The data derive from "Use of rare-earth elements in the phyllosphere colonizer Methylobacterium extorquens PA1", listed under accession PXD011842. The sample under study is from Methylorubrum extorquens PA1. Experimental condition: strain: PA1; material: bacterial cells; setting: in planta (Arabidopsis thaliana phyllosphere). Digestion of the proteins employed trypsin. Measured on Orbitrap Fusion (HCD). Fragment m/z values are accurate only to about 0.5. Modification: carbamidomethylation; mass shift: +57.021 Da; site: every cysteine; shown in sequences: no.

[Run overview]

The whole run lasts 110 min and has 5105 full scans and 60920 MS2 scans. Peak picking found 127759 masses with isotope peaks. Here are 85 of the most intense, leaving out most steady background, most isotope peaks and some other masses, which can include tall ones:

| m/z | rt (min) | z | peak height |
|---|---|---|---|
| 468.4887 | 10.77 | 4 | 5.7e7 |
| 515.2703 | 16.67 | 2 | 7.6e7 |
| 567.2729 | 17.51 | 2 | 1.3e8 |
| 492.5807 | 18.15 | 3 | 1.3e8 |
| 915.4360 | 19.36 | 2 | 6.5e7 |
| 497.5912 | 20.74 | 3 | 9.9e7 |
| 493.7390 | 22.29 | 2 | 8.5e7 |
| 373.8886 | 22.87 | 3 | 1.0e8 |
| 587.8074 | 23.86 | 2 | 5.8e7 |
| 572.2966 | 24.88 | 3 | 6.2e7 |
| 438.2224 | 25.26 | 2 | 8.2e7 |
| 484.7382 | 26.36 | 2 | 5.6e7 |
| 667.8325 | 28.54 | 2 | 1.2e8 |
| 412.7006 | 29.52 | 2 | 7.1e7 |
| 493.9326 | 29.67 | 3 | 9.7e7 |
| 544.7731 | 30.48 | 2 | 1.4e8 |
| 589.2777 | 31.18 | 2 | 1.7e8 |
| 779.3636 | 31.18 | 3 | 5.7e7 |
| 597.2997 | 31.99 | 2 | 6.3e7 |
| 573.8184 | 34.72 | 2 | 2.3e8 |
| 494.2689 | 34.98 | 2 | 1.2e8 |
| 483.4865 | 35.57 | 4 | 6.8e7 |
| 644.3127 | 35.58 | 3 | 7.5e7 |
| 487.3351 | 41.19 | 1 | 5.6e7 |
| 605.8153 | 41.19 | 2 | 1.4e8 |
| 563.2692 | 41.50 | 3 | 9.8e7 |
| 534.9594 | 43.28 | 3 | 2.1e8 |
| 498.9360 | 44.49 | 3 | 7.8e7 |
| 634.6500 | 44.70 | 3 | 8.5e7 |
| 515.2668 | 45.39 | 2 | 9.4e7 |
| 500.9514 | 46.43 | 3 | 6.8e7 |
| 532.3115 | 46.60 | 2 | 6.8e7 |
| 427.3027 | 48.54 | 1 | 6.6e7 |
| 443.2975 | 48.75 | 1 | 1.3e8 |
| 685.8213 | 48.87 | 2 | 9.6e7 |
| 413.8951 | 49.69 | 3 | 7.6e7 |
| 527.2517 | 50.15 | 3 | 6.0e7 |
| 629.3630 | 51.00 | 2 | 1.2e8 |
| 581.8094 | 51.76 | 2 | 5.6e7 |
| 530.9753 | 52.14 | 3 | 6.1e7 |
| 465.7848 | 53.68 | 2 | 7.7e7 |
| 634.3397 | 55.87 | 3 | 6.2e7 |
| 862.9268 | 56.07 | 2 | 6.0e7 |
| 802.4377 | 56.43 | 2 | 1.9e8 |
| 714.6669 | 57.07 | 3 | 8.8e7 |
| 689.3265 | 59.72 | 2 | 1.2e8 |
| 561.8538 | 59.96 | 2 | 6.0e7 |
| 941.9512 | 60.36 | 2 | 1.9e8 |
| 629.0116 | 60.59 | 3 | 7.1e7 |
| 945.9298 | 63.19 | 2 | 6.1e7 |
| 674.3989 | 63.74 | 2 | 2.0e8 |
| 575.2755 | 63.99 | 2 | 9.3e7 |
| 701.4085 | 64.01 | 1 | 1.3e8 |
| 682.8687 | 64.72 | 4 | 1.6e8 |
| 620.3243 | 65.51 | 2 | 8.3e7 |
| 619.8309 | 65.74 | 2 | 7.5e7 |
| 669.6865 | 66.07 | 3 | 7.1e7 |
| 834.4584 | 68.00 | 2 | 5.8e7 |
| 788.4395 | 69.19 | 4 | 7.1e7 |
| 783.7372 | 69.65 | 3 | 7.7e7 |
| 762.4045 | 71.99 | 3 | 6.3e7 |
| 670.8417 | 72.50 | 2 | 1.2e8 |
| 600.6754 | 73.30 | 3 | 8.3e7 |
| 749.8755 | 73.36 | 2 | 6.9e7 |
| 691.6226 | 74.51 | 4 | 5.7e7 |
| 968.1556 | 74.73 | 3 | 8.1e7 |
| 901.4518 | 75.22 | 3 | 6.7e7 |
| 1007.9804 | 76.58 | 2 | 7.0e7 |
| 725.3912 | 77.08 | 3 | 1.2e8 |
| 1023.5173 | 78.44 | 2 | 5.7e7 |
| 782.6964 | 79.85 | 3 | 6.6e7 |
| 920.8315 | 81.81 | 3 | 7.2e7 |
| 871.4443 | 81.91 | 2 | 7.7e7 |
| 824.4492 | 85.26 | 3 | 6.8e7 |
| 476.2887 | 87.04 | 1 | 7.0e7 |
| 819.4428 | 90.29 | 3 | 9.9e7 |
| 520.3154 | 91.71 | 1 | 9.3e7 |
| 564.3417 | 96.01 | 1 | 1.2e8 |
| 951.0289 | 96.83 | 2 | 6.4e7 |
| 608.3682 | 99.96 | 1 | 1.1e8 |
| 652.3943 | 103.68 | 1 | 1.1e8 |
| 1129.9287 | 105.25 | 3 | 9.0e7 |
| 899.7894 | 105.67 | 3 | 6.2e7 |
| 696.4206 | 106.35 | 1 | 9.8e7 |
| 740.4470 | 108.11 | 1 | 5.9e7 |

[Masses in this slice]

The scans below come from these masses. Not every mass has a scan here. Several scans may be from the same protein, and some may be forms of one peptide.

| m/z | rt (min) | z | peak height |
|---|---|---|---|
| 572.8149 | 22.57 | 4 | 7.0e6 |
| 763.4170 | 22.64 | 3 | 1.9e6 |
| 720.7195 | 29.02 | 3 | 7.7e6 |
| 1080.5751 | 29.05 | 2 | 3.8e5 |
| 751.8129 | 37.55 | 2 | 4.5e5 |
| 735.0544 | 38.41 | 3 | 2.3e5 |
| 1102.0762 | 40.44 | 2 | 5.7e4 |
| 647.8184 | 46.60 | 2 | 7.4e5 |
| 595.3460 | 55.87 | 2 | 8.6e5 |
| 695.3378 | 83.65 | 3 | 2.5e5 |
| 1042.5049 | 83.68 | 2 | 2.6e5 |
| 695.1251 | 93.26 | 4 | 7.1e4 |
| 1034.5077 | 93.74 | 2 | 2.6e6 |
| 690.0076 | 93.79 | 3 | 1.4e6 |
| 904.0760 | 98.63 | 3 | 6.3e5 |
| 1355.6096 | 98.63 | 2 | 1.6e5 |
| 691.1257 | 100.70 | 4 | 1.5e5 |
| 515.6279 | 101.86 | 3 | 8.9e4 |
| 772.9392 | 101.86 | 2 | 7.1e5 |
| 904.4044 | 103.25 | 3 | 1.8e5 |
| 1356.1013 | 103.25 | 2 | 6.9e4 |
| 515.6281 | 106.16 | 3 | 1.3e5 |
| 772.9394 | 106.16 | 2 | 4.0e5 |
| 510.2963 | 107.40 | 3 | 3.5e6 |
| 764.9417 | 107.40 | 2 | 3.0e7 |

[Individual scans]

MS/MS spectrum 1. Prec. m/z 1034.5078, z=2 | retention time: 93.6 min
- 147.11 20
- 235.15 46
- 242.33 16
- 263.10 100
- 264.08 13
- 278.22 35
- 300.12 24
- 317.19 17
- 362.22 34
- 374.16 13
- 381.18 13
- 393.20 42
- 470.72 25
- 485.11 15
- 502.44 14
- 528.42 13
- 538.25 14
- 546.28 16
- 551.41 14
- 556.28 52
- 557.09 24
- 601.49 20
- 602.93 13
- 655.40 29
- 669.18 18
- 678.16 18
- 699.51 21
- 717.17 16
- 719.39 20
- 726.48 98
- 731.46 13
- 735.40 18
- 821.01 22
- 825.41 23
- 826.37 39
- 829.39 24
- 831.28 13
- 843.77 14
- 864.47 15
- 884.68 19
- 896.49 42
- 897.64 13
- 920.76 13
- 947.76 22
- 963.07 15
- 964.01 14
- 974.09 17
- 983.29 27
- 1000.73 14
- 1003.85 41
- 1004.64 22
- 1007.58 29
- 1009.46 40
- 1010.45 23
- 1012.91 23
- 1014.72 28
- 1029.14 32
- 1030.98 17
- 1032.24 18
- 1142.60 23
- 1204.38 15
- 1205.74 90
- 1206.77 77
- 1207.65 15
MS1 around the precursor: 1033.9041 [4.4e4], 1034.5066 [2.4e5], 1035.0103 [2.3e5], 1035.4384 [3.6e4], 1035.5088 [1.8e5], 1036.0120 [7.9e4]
What each peak is:
  147.11 y1
  278.22 y2
  393.20 y3
  556.28 y4
  655.40 y5
  726.48 y6
  825.41 y7
  896.49 y8
  1009.46 y9
  1205.74 y11
  263.10 b2
  362.22 b3
  735.40 b7
  538.25 y4-H2O
  546.28 b5-H2O
  235.15 a2
  557.09 y4 M+1
  897.64 y8 M+1
  1010.45 y9 M+1
  1206.77 y11 M+1
Top candidate: DFVSDNGQPVLAVAVYDMK
Reliability: confident, 99%
From: Invasion-associated locus B family protein (BK022_24090, A0A1S1P127, Methylorubrum extorquens)

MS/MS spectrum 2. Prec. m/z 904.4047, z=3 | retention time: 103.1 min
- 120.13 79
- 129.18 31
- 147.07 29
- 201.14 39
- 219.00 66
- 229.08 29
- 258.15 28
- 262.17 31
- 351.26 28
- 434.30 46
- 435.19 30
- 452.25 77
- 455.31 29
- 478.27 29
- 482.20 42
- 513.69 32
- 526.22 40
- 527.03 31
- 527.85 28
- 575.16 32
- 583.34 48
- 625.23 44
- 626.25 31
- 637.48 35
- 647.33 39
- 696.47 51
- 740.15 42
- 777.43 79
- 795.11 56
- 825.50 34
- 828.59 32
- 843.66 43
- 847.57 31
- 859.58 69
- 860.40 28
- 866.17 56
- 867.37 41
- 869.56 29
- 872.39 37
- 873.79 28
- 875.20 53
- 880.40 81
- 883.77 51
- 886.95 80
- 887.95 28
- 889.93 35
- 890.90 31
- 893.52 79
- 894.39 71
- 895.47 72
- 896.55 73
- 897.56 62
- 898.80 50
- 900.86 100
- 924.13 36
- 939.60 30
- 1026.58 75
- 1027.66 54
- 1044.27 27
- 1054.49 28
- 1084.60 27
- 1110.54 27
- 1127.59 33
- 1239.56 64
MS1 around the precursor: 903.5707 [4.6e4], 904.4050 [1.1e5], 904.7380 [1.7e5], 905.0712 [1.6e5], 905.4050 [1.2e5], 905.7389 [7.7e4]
What each peak is:
  147.07 y1
  351.26 y3
  452.25 y4
  583.34 y5
  696.47 y6
  825.50 y7
  939.60 y8
  1026.58 y9
  1239.56 y12
  1044.27 y20++
  478.27 b4
  625.23 b5
  1054.49 b9
  843.66 b16++
  886.95 b17++
  201.14 b2-H2O
  120.13 imm(F)
  1027.66 y9 M+1
Top candidate: FAVCFPN[Deamidated]GCFAEAGGVSNELMTGFK
Reliability: fairly confident, 90%
From: Invasion-associated locus B family protein (BK022_24090, A0A1S1P127, Methylorubrum extorquens)

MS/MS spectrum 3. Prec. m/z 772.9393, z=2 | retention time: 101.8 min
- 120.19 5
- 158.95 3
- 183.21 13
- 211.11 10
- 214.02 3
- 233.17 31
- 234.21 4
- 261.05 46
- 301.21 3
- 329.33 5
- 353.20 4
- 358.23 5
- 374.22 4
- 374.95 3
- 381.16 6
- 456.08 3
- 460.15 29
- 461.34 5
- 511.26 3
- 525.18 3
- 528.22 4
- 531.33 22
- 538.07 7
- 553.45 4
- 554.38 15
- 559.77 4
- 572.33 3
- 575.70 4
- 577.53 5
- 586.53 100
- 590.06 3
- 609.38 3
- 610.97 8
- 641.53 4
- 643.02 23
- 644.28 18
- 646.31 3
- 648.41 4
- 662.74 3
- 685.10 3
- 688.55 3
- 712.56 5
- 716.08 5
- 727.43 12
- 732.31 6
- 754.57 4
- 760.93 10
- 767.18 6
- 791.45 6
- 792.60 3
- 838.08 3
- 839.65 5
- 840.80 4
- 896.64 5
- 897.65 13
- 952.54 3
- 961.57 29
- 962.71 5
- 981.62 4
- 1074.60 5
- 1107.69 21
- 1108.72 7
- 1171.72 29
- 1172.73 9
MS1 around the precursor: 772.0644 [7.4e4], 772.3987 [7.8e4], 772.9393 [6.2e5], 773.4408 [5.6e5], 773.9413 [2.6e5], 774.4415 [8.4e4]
What each peak is:
  460.15 y4
  531.33 y5
  644.28 y6
  791.45 y7
  961.57 y9
  1074.60 y10
  1171.72 y11
  586.53 y11++
  643.02 y12++
  261.05 b2
  374.22 b3
  641.53 b6
  754.57 b7
  233.17 a2
  461.34 y4 M+1
  792.60 y7 M+1
  962.71 y9 M+1
  1172.73 y11 M+1
Top candidate: FLLPLGLM[Oxidation]LAPGMR
Reliability: confident, 99%
From: Invasion-associated locus B family protein (BK022_24090, A0A1S1P127, Methylorubrum extorquens)

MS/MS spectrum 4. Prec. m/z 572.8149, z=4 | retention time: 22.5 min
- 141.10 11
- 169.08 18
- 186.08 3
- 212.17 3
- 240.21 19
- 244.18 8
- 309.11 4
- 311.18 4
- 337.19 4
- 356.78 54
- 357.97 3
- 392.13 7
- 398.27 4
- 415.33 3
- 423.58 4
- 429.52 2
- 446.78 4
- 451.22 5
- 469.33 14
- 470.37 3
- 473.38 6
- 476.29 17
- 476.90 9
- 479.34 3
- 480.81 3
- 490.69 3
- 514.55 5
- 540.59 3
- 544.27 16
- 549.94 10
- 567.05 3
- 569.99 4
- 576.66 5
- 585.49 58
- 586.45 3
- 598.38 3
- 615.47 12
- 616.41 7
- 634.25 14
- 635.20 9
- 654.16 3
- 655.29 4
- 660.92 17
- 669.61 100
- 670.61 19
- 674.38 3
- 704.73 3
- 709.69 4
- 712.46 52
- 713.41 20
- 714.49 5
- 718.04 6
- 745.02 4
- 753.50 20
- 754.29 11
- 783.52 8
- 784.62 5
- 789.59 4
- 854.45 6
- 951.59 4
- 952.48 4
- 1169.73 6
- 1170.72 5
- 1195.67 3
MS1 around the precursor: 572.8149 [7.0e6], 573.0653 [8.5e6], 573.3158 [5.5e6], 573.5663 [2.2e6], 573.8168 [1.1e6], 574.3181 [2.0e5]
What each peak is:
  244.18 y2
  473.38 y5
  544.27 y6
  615.47 y7
  712.46 y8
  356.78 y8++
  783.52 y9
  854.45 y10
  951.59 y11
  476.29 y11++
  549.94 b11++
  1169.73 b12
  585.49 b12++
  634.25 b13++
  669.61 b14++
  718.04 b15++
  753.50 b16++
  598.38 y7-NH3
  240.21 b2-NH3
  713.41 y8 M+1
  784.62 y9 M+1
  1170.72 b12 M+1
Top candidate: KKLEQQGSAGAAPAPAAPAASAAPK
Reliability: confident, 99%
From: Invasion-associated locus B family protein (BK022_24090, A0A1S1P127, Methylorubrum extorquens)

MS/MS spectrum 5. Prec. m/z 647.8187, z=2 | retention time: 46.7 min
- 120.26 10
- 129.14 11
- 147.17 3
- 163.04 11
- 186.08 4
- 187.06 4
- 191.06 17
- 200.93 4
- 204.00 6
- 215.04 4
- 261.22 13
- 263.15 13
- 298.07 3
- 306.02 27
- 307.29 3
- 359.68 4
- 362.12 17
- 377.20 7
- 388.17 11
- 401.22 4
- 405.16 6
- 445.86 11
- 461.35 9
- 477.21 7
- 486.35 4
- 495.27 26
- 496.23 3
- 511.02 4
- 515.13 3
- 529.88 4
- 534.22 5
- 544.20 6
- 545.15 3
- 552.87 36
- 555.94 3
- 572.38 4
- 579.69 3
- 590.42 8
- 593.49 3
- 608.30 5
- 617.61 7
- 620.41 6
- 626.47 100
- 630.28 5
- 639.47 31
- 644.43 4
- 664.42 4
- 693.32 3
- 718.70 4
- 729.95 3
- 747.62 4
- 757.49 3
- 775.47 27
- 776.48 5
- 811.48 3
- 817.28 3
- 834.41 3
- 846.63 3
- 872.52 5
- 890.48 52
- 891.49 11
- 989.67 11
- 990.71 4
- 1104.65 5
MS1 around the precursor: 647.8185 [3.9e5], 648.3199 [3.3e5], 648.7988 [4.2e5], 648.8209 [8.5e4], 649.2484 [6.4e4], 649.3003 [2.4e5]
What each peak is:
  147.17 y1
  204.00 y2
  261.22 y3
  362.12 y4
  461.35 y5
  590.42 y6
  775.47 y8
  890.48 y9
  445.86 y9++
  989.67 y10
  495.27 y10++
  1104.65 y11
  552.87 y11++
  191.06 b1
  306.02 b2
  405.16 b3
  834.41 b7
  129.14 y1-H2O
  186.08 y2-H2O
  187.06 y2-NH3
  572.38 y6-H2O
  757.49 y8-H2O
  872.52 y9-H2O
  817.28 b7-NH3
  163.04 a1
  377.20 a3
  388.17 y8++ or b3-NH3
  120.26 imm(F)
  776.48 y8 M+1
  891.49 y9 M+1
  990.71 y10 M+1
Top candidate: [Carbamyl]-FDVDGKEVTGGK
Reliability: fairly confident, 90%
From: Invasion-associated locus B family protein (BK022_24090, A0A1S1P127, Methylorubrum extorquens)

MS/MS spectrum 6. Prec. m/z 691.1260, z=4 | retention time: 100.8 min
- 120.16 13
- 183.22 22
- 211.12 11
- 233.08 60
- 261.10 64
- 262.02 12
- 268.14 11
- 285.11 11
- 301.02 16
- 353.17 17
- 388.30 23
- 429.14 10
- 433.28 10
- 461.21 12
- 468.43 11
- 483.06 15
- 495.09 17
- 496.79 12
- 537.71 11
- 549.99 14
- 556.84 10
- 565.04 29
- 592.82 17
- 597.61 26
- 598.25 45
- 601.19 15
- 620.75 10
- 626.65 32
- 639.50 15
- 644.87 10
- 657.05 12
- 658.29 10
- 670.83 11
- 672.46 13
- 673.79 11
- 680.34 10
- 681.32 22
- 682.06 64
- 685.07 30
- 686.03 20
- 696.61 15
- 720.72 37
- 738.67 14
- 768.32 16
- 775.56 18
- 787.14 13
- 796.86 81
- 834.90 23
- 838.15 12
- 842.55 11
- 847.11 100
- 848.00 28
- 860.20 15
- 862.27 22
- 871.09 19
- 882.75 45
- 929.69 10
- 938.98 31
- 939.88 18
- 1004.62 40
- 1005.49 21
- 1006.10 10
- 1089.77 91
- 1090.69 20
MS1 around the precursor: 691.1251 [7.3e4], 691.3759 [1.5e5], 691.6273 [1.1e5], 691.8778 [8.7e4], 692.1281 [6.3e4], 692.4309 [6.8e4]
What each peak is:
  461.21 y5
  775.56 y8
  388.30 y8++
  847.11 y16++
  882.75 y17++
  938.98 y18++
  1004.62 y19++
  1089.77 y21++
  796.86 y23+++
  233.08 a2
  261.10 y3 or b2
  626.65 y18+++ or y12++
  120.16 imm(F)
Top candidate: FLLPLGLMLAPGMRFDVDGKEVTGGK
Reliability: fairly confident, 90%
From: Invasion-associated locus B family protein (BK022_24090, A0A1S1P127, Methylorubrum extorquens)

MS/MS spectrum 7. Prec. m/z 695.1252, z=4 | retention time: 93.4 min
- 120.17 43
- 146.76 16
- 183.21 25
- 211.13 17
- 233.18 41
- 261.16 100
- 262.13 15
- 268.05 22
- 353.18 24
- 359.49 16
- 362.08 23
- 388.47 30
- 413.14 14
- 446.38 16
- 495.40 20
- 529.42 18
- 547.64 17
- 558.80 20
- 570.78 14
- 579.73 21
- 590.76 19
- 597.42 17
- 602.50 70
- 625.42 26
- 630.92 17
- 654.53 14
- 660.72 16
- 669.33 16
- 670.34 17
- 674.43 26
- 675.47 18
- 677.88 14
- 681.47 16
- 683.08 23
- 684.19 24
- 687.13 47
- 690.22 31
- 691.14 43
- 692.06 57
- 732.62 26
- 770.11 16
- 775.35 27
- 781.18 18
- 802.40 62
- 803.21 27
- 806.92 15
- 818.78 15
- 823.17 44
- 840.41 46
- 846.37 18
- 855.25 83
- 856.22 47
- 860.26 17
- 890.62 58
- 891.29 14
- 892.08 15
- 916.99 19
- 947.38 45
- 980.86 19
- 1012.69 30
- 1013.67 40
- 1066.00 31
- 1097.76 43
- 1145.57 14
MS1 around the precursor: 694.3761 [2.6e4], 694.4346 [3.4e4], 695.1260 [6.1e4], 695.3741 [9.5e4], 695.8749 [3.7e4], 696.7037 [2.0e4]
Relative to scan 6, this peptide measures about 16.00 Da heavier. The peaks in common include scan 6's y8 and y8++. Moved by the same mass, divided by the ion's charge: that scan's y16++ to 855.25, y18++ to 947.38, y19++ to 1012.69, y21++ to 1097.76, y23+++ to 802.40.
What each peak is:
  362.08 y4
  775.35 y8
  388.47 y8++
  495.40 y10++
  855.25 y16++
  947.38 y18++
  1012.69 y19++
  1097.76 y21++
  802.40 y23+++
  233.18 a2
  261.16 y3 or b2
  890.62 y17++ or y9
  120.17 imm(F)
Top candidate: FLLPLGLMLAPGM[Oxidation]RFDVDGKEVTGGK
Reliability: fairly confident, 90%
Runners-up: FLLPLGLM[Oxidation]LAPGMRFDVDGKEVTGGK [doubtful, 5%]
From: Invasion-associated locus B family protein (BK022_24090, A0A1S1P127, Methylorubrum extorquens)

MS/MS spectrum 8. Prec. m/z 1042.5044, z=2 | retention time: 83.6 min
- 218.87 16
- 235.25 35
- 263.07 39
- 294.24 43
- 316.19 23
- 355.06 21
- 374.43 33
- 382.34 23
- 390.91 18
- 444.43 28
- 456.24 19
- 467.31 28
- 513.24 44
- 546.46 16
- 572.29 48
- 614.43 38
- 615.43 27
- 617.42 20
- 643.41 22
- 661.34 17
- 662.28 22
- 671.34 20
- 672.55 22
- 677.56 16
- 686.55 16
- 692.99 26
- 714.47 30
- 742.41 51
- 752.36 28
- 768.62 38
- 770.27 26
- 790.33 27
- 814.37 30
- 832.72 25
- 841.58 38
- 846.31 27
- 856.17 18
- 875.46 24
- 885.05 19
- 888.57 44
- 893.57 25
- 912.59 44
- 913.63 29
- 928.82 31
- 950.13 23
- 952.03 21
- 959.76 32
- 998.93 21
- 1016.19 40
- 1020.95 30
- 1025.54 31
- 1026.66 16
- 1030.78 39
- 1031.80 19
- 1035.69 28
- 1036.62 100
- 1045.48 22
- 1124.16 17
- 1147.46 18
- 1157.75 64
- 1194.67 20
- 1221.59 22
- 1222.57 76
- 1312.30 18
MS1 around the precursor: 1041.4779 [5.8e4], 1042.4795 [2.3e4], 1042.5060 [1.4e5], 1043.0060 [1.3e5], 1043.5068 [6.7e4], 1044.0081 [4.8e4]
Against scan 1, the neutral mass is about 15.99 Da heavier. The peaks in common include scan 1's b2. Shifted by that mass: that scan's y2 to 294.24, y4 to 572.29, y5 to 671.34, y6 to 742.41, y7 to 841.58.
What each peak is:
  294.24 y2
  572.29 y4
  671.34 y5
  742.41 y6
  841.58 y7
  912.59 y8
  1025.54 y9
  513.24 y9++
  1221.59 y11
  263.07 b2
  661.34 b6-NH3
  846.31 b8-NH3
  235.25 a2
  913.63 y8 M+1
  1026.66 y9 M+1
Top candidate: DFVSDNGQPVLAVAVYDM[Oxidation]K
Reliability: confident, 99%
From: Invasion-associated locus B family protein (BK022_24090, A0A1S1P127, Methylorubrum extorquens)

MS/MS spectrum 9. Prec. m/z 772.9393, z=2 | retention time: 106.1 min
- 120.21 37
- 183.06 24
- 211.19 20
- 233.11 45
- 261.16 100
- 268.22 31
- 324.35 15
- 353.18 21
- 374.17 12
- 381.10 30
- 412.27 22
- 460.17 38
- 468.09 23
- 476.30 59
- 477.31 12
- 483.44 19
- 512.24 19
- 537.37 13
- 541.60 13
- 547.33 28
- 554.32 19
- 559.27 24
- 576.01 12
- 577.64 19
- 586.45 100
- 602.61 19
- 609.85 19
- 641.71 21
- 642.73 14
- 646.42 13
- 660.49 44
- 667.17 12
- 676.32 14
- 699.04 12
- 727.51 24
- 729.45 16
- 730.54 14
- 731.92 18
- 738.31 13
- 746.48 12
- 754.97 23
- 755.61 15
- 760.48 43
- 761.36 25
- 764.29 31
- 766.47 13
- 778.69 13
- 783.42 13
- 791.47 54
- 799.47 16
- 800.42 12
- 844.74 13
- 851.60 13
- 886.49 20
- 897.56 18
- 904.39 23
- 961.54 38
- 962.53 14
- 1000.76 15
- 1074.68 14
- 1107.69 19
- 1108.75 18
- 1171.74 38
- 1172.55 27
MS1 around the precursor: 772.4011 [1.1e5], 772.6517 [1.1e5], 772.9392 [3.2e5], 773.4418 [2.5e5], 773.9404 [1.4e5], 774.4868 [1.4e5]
The same precursor as scan 3, but 4 min later. A modification may sit on another residue here, which would move the fragments between the two sites. Recurring here: that scan's b2, b3, y7, y9, y10, y11 and y11++.
What each peak is:
  476.30 y4
  547.33 y5
  660.49 y6
  791.47 y7
  904.39 y8
  961.54 y9
  1074.68 y10
  1171.74 y11
  586.45 y11++
  261.16 b2
  374.17 b3
  233.11 a2
  764.29 parent-H2O++
  477.31 y4 M+1
  962.53 y9 M+1
  1172.55 y11 M+1
Top candidate: FLLPLGLMLAPGM[Oxidation]R
Reliability: confident, 98%
From: Invasion-associated locus B family protein (BK022_24090, A0A1S1P127, Methylorubrum extorquens)

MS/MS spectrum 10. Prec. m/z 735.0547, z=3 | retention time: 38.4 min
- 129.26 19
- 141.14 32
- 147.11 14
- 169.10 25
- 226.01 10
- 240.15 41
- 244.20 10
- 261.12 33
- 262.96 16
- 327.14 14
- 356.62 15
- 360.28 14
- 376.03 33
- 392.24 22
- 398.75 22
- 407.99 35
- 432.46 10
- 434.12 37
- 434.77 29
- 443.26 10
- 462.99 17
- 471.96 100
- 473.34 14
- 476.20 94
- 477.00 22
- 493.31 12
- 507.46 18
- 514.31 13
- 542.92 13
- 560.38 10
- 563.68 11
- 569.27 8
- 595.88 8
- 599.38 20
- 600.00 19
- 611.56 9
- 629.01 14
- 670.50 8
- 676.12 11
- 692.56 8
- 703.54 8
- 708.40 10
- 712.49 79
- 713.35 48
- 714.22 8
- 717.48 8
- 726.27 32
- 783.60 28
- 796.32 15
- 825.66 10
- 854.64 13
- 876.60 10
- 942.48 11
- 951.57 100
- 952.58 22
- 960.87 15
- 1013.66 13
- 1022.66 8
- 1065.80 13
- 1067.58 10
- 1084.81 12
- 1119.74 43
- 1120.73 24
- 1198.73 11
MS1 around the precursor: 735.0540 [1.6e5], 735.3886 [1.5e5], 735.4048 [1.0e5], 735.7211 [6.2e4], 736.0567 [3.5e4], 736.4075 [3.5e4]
What each peak is:
  147.11 y1
  244.20 y2
  473.34 y5
  712.49 y8
  783.60 y9
  854.64 y10
  951.57 y11
  1022.66 y12
  1119.74 y13
  560.38 y13++
  595.88 y14++
  670.50 b5
  407.99 b7++
  443.26 b8++
  942.48 b9
  471.96 b9++
  1013.66 b10
  507.46 b10++
  1084.81 b11
  542.92 b11++
  129.26 y1-H2O
  1067.58 b11-NH3
  713.35 y8 M+1
  952.58 y11 M+1
  1120.73 y13 M+1
Top candidate: [Carbamyl]-KLEQQGSAGAAPAPAAPAASAAPK
Reliability: tentative, 45%
From: Invasion-associated locus B family protein (BK022_24090, A0A1S1P127, Methylorubrum extorquens), if the peptide is right

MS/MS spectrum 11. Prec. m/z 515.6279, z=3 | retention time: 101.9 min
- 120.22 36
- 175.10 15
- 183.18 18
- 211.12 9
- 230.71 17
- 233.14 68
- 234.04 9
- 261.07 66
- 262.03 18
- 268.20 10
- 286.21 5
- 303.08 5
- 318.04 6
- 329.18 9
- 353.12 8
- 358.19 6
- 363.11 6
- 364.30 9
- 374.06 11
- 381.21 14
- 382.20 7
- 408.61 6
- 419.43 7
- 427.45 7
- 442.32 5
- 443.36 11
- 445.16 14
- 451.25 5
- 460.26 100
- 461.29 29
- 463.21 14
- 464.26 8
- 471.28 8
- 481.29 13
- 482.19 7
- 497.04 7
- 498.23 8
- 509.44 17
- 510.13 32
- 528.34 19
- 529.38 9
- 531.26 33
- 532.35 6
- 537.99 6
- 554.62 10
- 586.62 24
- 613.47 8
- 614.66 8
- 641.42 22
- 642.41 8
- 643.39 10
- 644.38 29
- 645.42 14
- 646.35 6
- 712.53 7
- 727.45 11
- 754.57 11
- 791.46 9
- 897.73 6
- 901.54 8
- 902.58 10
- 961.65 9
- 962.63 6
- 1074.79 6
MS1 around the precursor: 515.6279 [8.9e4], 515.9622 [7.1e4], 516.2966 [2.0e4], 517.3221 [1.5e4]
The same neutral mass as scan 3, in a different charge state and at about the same time. Recurring here: that scan's b6, b7, y4, y5, y6, y7, y9 and y11++.
What each peak is:
  175.10 y1
  363.11 y3
  460.26 y4
  230.71 y4++
  531.26 y5
  644.38 y6
  791.46 y7
  961.65 y9
  481.29 y9++
  537.99 y10++
  586.62 y11++
  261.07 b2
  471.28 b4
  641.42 b6
  754.57 b7
  901.54 b8
  451.25 b8++
  233.14 a2
  613.47 a6
  120.22 imm(F)
  461.29 y4 M+1
  532.35 y5 M+1
  642.41 b6 M+1
  645.42 y6 M+1
  962.63 y9 M+1
Top candidate: FLLPLGLM[Oxidation]LAPGMR
Reliability: confident, 99%
From: Invasion-associated locus B family protein (BK022_24090, A0A1S1P127, Methylorubrum extorquens)

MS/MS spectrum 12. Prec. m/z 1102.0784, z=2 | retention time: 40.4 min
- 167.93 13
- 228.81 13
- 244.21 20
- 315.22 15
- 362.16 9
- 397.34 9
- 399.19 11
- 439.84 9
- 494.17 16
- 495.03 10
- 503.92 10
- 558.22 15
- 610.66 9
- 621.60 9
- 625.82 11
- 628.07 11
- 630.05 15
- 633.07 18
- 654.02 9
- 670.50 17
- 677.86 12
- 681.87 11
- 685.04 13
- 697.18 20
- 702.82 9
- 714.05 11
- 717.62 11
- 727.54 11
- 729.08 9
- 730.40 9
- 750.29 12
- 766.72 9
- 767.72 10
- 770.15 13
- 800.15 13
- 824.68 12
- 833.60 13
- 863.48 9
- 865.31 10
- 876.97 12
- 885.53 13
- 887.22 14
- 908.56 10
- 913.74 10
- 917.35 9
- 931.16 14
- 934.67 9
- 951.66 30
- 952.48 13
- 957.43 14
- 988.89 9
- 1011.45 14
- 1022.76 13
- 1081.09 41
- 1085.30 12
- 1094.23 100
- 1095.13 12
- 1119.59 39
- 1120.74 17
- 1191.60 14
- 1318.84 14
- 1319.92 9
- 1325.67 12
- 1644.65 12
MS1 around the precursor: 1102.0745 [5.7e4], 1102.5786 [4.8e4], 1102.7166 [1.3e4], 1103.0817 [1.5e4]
What each peak is:
  244.21 y2
  315.22 y3
  951.66 y11
  1022.76 y12
  1119.59 y13
  1318.84 y16
  767.72 y19++
  670.50 b5
  727.54 b6
  885.53 b8
  934.67 y11-NH3
  397.34 b3-NH3
  952.48 y11 M+1
  1120.74 y13 M+1
  1319.92 y16 M+1
Top candidate: [Carbamyl]-KLEQQGSAGAAPAPAAPAASAAPK
Reliability: doubtful, 25%
From: Invasion-associated locus B family protein (BK022_24090, A0A1S1P127, Methylorubrum extorquens), if the peptide is right

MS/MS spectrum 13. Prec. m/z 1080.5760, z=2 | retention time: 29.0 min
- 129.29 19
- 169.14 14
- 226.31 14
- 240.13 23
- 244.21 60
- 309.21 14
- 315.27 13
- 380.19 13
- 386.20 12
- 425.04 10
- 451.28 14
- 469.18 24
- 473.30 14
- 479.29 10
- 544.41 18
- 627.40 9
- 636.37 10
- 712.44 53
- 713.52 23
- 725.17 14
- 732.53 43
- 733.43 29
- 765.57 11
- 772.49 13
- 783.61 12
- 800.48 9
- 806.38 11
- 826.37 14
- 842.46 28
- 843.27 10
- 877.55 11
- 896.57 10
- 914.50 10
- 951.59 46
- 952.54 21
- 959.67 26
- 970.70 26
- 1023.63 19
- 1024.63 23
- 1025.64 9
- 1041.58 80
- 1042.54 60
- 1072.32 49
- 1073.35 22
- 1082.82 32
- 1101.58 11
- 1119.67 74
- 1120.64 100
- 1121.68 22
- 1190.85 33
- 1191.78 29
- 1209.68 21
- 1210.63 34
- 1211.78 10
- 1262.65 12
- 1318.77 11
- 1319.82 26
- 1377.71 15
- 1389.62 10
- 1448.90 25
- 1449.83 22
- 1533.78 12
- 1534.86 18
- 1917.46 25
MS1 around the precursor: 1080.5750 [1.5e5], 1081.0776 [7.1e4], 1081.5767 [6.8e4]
Compared with scan 4, this peptide measures about 128.09 Da lighter. Shared peaks include scan 4's y2, y5, y6, y8, y9 and y11. Moved by the same mass: scan 4's b12 to 1041.58 (b11 here).
What each peak is:
  244.21 y2
  315.27 y3
  386.20 y4
  473.30 y5
  544.41 y6
  712.44 y8
  783.61 y9
  951.59 y11
  1119.67 y13
  1190.85 y14
  1318.77 y16
  1533.78 y19
  627.40 b5
  842.46 b8
  970.70 b10
  1041.58 b11
  1209.68 b13
  1377.71 b15
  1448.90 b16
  725.17 b16++
  226.31 y2-H2O
  765.57 y9-H2O
  1101.58 y13-H2O
  1023.63 b11-H2O
  1024.63 b11-NH3
  1120.64 b12-H2O
  713.52 y8 M+1
  843.27 b8 M+1
  1025.64 b11-NH3 M+1
  1042.54 b11 M+1
  1121.68 b12-H2O M+1
  1191.78 y14 M+1
  1449.83 b16 M+1
Top candidate: KLEQQGSAGAAPAPAAPAASAAPK
Reliability: confident, 99%
From: Invasion-associated locus B family protein (BK022_24090, A0A1S1P127, Methylorubrum extorquens)

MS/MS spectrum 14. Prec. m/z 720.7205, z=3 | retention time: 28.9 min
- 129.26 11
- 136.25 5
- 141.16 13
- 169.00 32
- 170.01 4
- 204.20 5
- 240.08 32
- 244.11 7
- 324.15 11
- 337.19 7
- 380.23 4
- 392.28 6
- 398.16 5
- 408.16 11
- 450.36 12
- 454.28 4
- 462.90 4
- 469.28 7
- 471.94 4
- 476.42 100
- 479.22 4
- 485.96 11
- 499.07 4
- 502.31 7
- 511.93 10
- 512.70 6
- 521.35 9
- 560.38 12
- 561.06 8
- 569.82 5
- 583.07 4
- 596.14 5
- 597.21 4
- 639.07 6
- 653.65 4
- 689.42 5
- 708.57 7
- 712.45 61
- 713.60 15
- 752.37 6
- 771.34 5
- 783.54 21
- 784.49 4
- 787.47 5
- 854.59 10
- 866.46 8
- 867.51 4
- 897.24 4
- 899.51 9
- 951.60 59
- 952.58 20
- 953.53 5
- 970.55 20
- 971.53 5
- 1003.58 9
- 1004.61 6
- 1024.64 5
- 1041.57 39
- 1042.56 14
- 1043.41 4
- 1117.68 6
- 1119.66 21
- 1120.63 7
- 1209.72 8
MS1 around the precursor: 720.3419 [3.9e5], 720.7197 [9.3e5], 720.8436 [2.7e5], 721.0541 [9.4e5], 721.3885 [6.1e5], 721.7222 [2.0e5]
The same neutral mass as scan 13, in a different charge state and at about the same time. The peaks in common include scan 13's b10, b11, b13, y2, y8, y9, y11 and y13.
What each peak is:
  244.11 y2
  712.45 y8
  783.54 y9
  392.28 y9++
  854.59 y10
  951.60 y11
  476.42 y11++
  511.93 y12++
  1119.66 y13
  560.38 y13++
  771.34 b7
  899.51 b9
  450.36 b9++
  970.55 b10
  485.96 b10++
  1041.57 b11
  521.35 b11++
  569.82 b12++
  1209.72 b13
  689.42 b15++
  1024.64 b11-NH3
  713.60 y8 M+1
  784.49 y9 M+1
  971.53 b10 M+1
  1042.56 b11 M+1
Top candidate: KLEQQGSAGAAPAPAAPAASAAPK
Reliability: fairly confident, 90%
From: Invasion-associated locus B family protein (BK022_24090, A0A1S1P127, Methylorubrum extorquens)

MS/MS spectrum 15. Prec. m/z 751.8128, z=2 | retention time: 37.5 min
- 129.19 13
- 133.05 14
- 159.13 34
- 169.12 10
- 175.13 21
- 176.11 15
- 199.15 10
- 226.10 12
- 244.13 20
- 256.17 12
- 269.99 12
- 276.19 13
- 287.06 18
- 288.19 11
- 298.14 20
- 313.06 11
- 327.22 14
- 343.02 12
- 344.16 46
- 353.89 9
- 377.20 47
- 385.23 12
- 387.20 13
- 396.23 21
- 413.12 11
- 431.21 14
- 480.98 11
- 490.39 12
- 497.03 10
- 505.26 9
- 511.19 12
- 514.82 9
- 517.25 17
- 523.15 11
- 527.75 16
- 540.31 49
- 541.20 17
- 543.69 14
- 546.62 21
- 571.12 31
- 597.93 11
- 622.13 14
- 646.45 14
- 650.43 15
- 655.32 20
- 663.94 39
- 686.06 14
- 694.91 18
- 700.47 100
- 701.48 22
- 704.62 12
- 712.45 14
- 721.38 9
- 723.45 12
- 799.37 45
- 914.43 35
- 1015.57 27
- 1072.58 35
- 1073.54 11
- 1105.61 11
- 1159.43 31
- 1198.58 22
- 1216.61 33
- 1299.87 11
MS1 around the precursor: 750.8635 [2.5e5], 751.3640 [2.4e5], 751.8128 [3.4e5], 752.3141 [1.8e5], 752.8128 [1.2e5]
What each peak is:
  175.13 y1
  276.19 y2
  377.20 y3
  540.31 y4
  700.47 y5
  799.37 y6
  914.43 y7
  1015.57 y8
  1072.58 y9
  1159.43 y10
  1216.61 y11
  159.13 b1
  287.06 b2
  344.16 b3
  431.21 b4
  1198.58 y11-H2O
  663.94 y12-H2O++
  269.99 b2-NH3
  327.22 b3-NH3
  413.12 b4-H2O
  541.20 y4 M+1
  701.48 y5 M+1
  1073.54 y9 M+1
Top candidate: [Carbamyl]-DQGSGTDVCYTTR
Reliability: fairly confident, 90%
From: Invasion-associated locus B family protein (BK022_24090, A0A1S1P127, Methylorubrum extorquens)

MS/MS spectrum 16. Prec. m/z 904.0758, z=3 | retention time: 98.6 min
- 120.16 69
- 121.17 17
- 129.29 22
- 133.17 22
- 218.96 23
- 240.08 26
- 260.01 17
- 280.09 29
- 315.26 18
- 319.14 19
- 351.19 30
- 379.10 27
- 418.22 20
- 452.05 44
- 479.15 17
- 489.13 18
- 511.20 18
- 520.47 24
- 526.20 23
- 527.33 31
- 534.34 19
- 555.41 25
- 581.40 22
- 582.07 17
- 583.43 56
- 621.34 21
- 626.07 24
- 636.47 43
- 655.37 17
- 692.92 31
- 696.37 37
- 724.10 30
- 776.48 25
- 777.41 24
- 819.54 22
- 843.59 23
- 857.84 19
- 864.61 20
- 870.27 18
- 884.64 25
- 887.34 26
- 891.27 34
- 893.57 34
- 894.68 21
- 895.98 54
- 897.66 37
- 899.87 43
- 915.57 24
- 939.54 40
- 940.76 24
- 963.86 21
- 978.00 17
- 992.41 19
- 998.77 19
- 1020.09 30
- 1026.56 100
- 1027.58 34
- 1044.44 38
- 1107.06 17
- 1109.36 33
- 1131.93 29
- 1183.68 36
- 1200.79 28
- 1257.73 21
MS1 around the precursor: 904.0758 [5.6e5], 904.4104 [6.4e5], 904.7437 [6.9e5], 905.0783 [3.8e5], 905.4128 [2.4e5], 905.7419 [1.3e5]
Against scan 2, this peptide measures about 0.99 Da lighter. Recurring here: scan 2's y3, y4, y5, y6, y8 and y9.
What each peak is:
  351.19 y3
  452.05 y4
  583.43 y5
  696.37 y6
  939.54 y8
  1026.56 y9
  893.57 b8
  636.47 b11++
  120.16 imm(F)
  894.68 b8 M+1
  1027.58 y9 M+1
Top candidate: FAVCFPNGCFAEAGGVSNELMTGFK
Reliability: fairly confident, 90%
From: Invasion-associated locus B family protein (BK022_24090, A0A1S1P127, Methylorubrum extorquens)

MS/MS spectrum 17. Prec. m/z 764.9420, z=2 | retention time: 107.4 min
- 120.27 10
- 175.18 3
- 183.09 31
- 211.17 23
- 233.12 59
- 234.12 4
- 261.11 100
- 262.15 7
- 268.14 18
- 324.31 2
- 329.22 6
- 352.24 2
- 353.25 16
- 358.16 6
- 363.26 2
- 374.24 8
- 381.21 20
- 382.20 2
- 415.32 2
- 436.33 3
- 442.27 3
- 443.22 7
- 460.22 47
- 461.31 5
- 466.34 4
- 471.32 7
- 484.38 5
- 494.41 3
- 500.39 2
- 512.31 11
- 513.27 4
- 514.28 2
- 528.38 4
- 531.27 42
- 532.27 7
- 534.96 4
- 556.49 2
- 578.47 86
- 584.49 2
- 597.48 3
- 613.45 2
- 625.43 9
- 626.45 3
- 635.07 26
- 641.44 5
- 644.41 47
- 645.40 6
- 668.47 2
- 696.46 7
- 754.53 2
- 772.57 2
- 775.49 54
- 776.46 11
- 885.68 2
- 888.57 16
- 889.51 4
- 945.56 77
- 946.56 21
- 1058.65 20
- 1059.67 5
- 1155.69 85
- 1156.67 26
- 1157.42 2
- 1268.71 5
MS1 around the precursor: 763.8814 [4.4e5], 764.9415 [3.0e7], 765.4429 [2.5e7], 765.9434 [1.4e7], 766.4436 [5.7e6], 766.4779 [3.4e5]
Compared with scan 11, this peptide measures about 15.99 Da lighter. Recurring here: that scan's b4, b6, b7, y1, y3, y4, y5 and y6. Shifted by that mass, divided by the ion's charge: that scan's y7 to 775.49, y9 to 945.56, y11++ to 578.47.
What each peak is:
  175.18 y1
  363.26 y3
  460.22 y4
  531.27 y5
  644.41 y6
  775.49 y7
  888.57 y8
  945.56 y9
  1058.65 y10
  1155.69 y11
  578.47 y11++
  1268.71 y12
  635.07 y12++
  261.11 b2
  374.24 b3
  471.32 b4
  584.49 b5
  641.44 b6
  754.53 b7
  442.27 y4-H2O
  233.12 a2
  613.45 a6
  461.31 y4 M+1
  532.27 y5 M+1
  645.40 y6 M+1
  776.46 y7 M+1
  889.51 y8 M+1
  946.56 y9 M+1
  1059.67 y10 M+1
  1156.67 y11 M+1
Top candidate: FLLPLGLMLAPGMR
Reliability: confident, 99%
From: Invasion-associated locus B family protein (BK022_24090, A0A1S1P127, Methylorubrum extorquens)

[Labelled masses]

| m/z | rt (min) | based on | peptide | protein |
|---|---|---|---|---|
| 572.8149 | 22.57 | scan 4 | KKLEQQGSAGAAPAPAAPAASAAPK | Invasion-associated locus B family protein (A0A1S1P127) |
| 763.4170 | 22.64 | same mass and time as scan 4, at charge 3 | KKLEQQGSAGAAPAPAAPAASAAPK | Invasion-associated locus B family protein (A0A1S1P127) |
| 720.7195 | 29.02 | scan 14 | KLEQQGSAGAAPAPAAPAASAAPK | Invasion-associated locus B family protein (A0A1S1P127) |
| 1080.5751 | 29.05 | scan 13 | KLEQQGSAGAAPAPAAPAASAAPK | Invasion-associated locus B family protein (A0A1S1P127) |
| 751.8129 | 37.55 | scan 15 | [Carbamyl]-DQGSGTDVCYTTR | Invasion-associated locus B family protein (A0A1S1P127) |
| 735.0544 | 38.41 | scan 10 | [Carbamyl]-KLEQQGSAGAAPAPAAPAASAAPK (only a guess) | Invasion-associated locus B family protein (A0A1S1P127), if the peptide is right |
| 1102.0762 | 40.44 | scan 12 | [Carbamyl]-KLEQQGSAGAAPAPAAPAASAAPK (only a guess) | Invasion-associated locus B family protein (A0A1S1P127), if the peptide is right |
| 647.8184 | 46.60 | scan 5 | [Carbamyl]-FDVDGKEVTGGK | Invasion-associated locus B family protein (A0A1S1P127) |
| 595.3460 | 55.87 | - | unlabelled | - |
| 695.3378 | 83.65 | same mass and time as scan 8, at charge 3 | DFVSDNGQPVLAVAVYDM[Oxidation]K | Invasion-associated locus B family protein (A0A1S1P127) |
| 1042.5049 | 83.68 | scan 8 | DFVSDNGQPVLAVAVYDM[Oxidation]K | Invasion-associated locus B family protein (A0A1S1P127) |
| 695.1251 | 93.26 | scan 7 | FLLPLGLMLAPGM[Oxidation]RFDVDGKEVTGGK (site uncertain) | Invasion-associated locus B family protein (A0A1S1P127) |
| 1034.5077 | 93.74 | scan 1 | DFVSDNGQPVLAVAVYDMK | Invasion-associated locus B family protein (A0A1S1P127) |
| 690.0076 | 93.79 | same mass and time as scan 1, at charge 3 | DFVSDNGQPVLAVAVYDMK | Invasion-associated locus B family protein (A0A1S1P127) |
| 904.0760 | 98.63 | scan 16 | FAVCFPNGCFAEAGGVSNELMTGFK | Invasion-associated locus B family protein (A0A1S1P127) |
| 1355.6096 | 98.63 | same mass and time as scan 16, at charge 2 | FAVCFPNGCFAEAGGVSNELMTGFK | Invasion-associated locus B family protein (A0A1S1P127) |
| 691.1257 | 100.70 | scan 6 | FLLPLGLMLAPGMRFDVDGKEVTGGK | Invasion-associated locus B family protein (A0A1S1P127) |
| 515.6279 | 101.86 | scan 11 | FLLPLGLM[Oxidation]LAPGMR | Invasion-associated locus B family protein (A0A1S1P127) |
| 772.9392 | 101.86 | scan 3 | FLLPLGLM[Oxidation]LAPGMR | Invasion-associated locus B family protein (A0A1S1P127) |
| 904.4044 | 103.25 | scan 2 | FAVCFPN[Deamidated]GCFAEAGGVSNELMTGFK | Invasion-associated locus B family protein (A0A1S1P127) |
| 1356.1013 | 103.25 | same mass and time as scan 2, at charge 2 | FAVCFPN[Deamidated]GCFAEAGGVSNELMTGFK | Invasion-associated locus B family protein (A0A1S1P127) |
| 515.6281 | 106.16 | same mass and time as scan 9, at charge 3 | FLLPLGLMLAPGM[Oxidation]R | Invasion-associated locus B family protein (A0A1S1P127) |
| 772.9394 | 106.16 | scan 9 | FLLPLGLMLAPGM[Oxidation]R | Invasion-associated locus B family protein (A0A1S1P127) |
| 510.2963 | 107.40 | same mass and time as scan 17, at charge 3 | FLLPLGLMLAPGMR | Invasion-associated locus B family protein (A0A1S1P127) |
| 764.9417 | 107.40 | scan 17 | FLLPLGLMLAPGMR | Invasion-associated locus B family protein (A0A1S1P127) |

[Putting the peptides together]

- Scans 1, 2, 3, 4, 5, 6, 7, 8, 9, 11, 13, 14, 15, 16 and 17: 8 peptides of Invasion-associated locus B family protein (BK022_24090, A0A1S1P127, Methylorubrum extorquens). These scans cover residues 89-120, 133-183 and 243-267 of its 267 residues. Scans 10 and 12 may belong here too.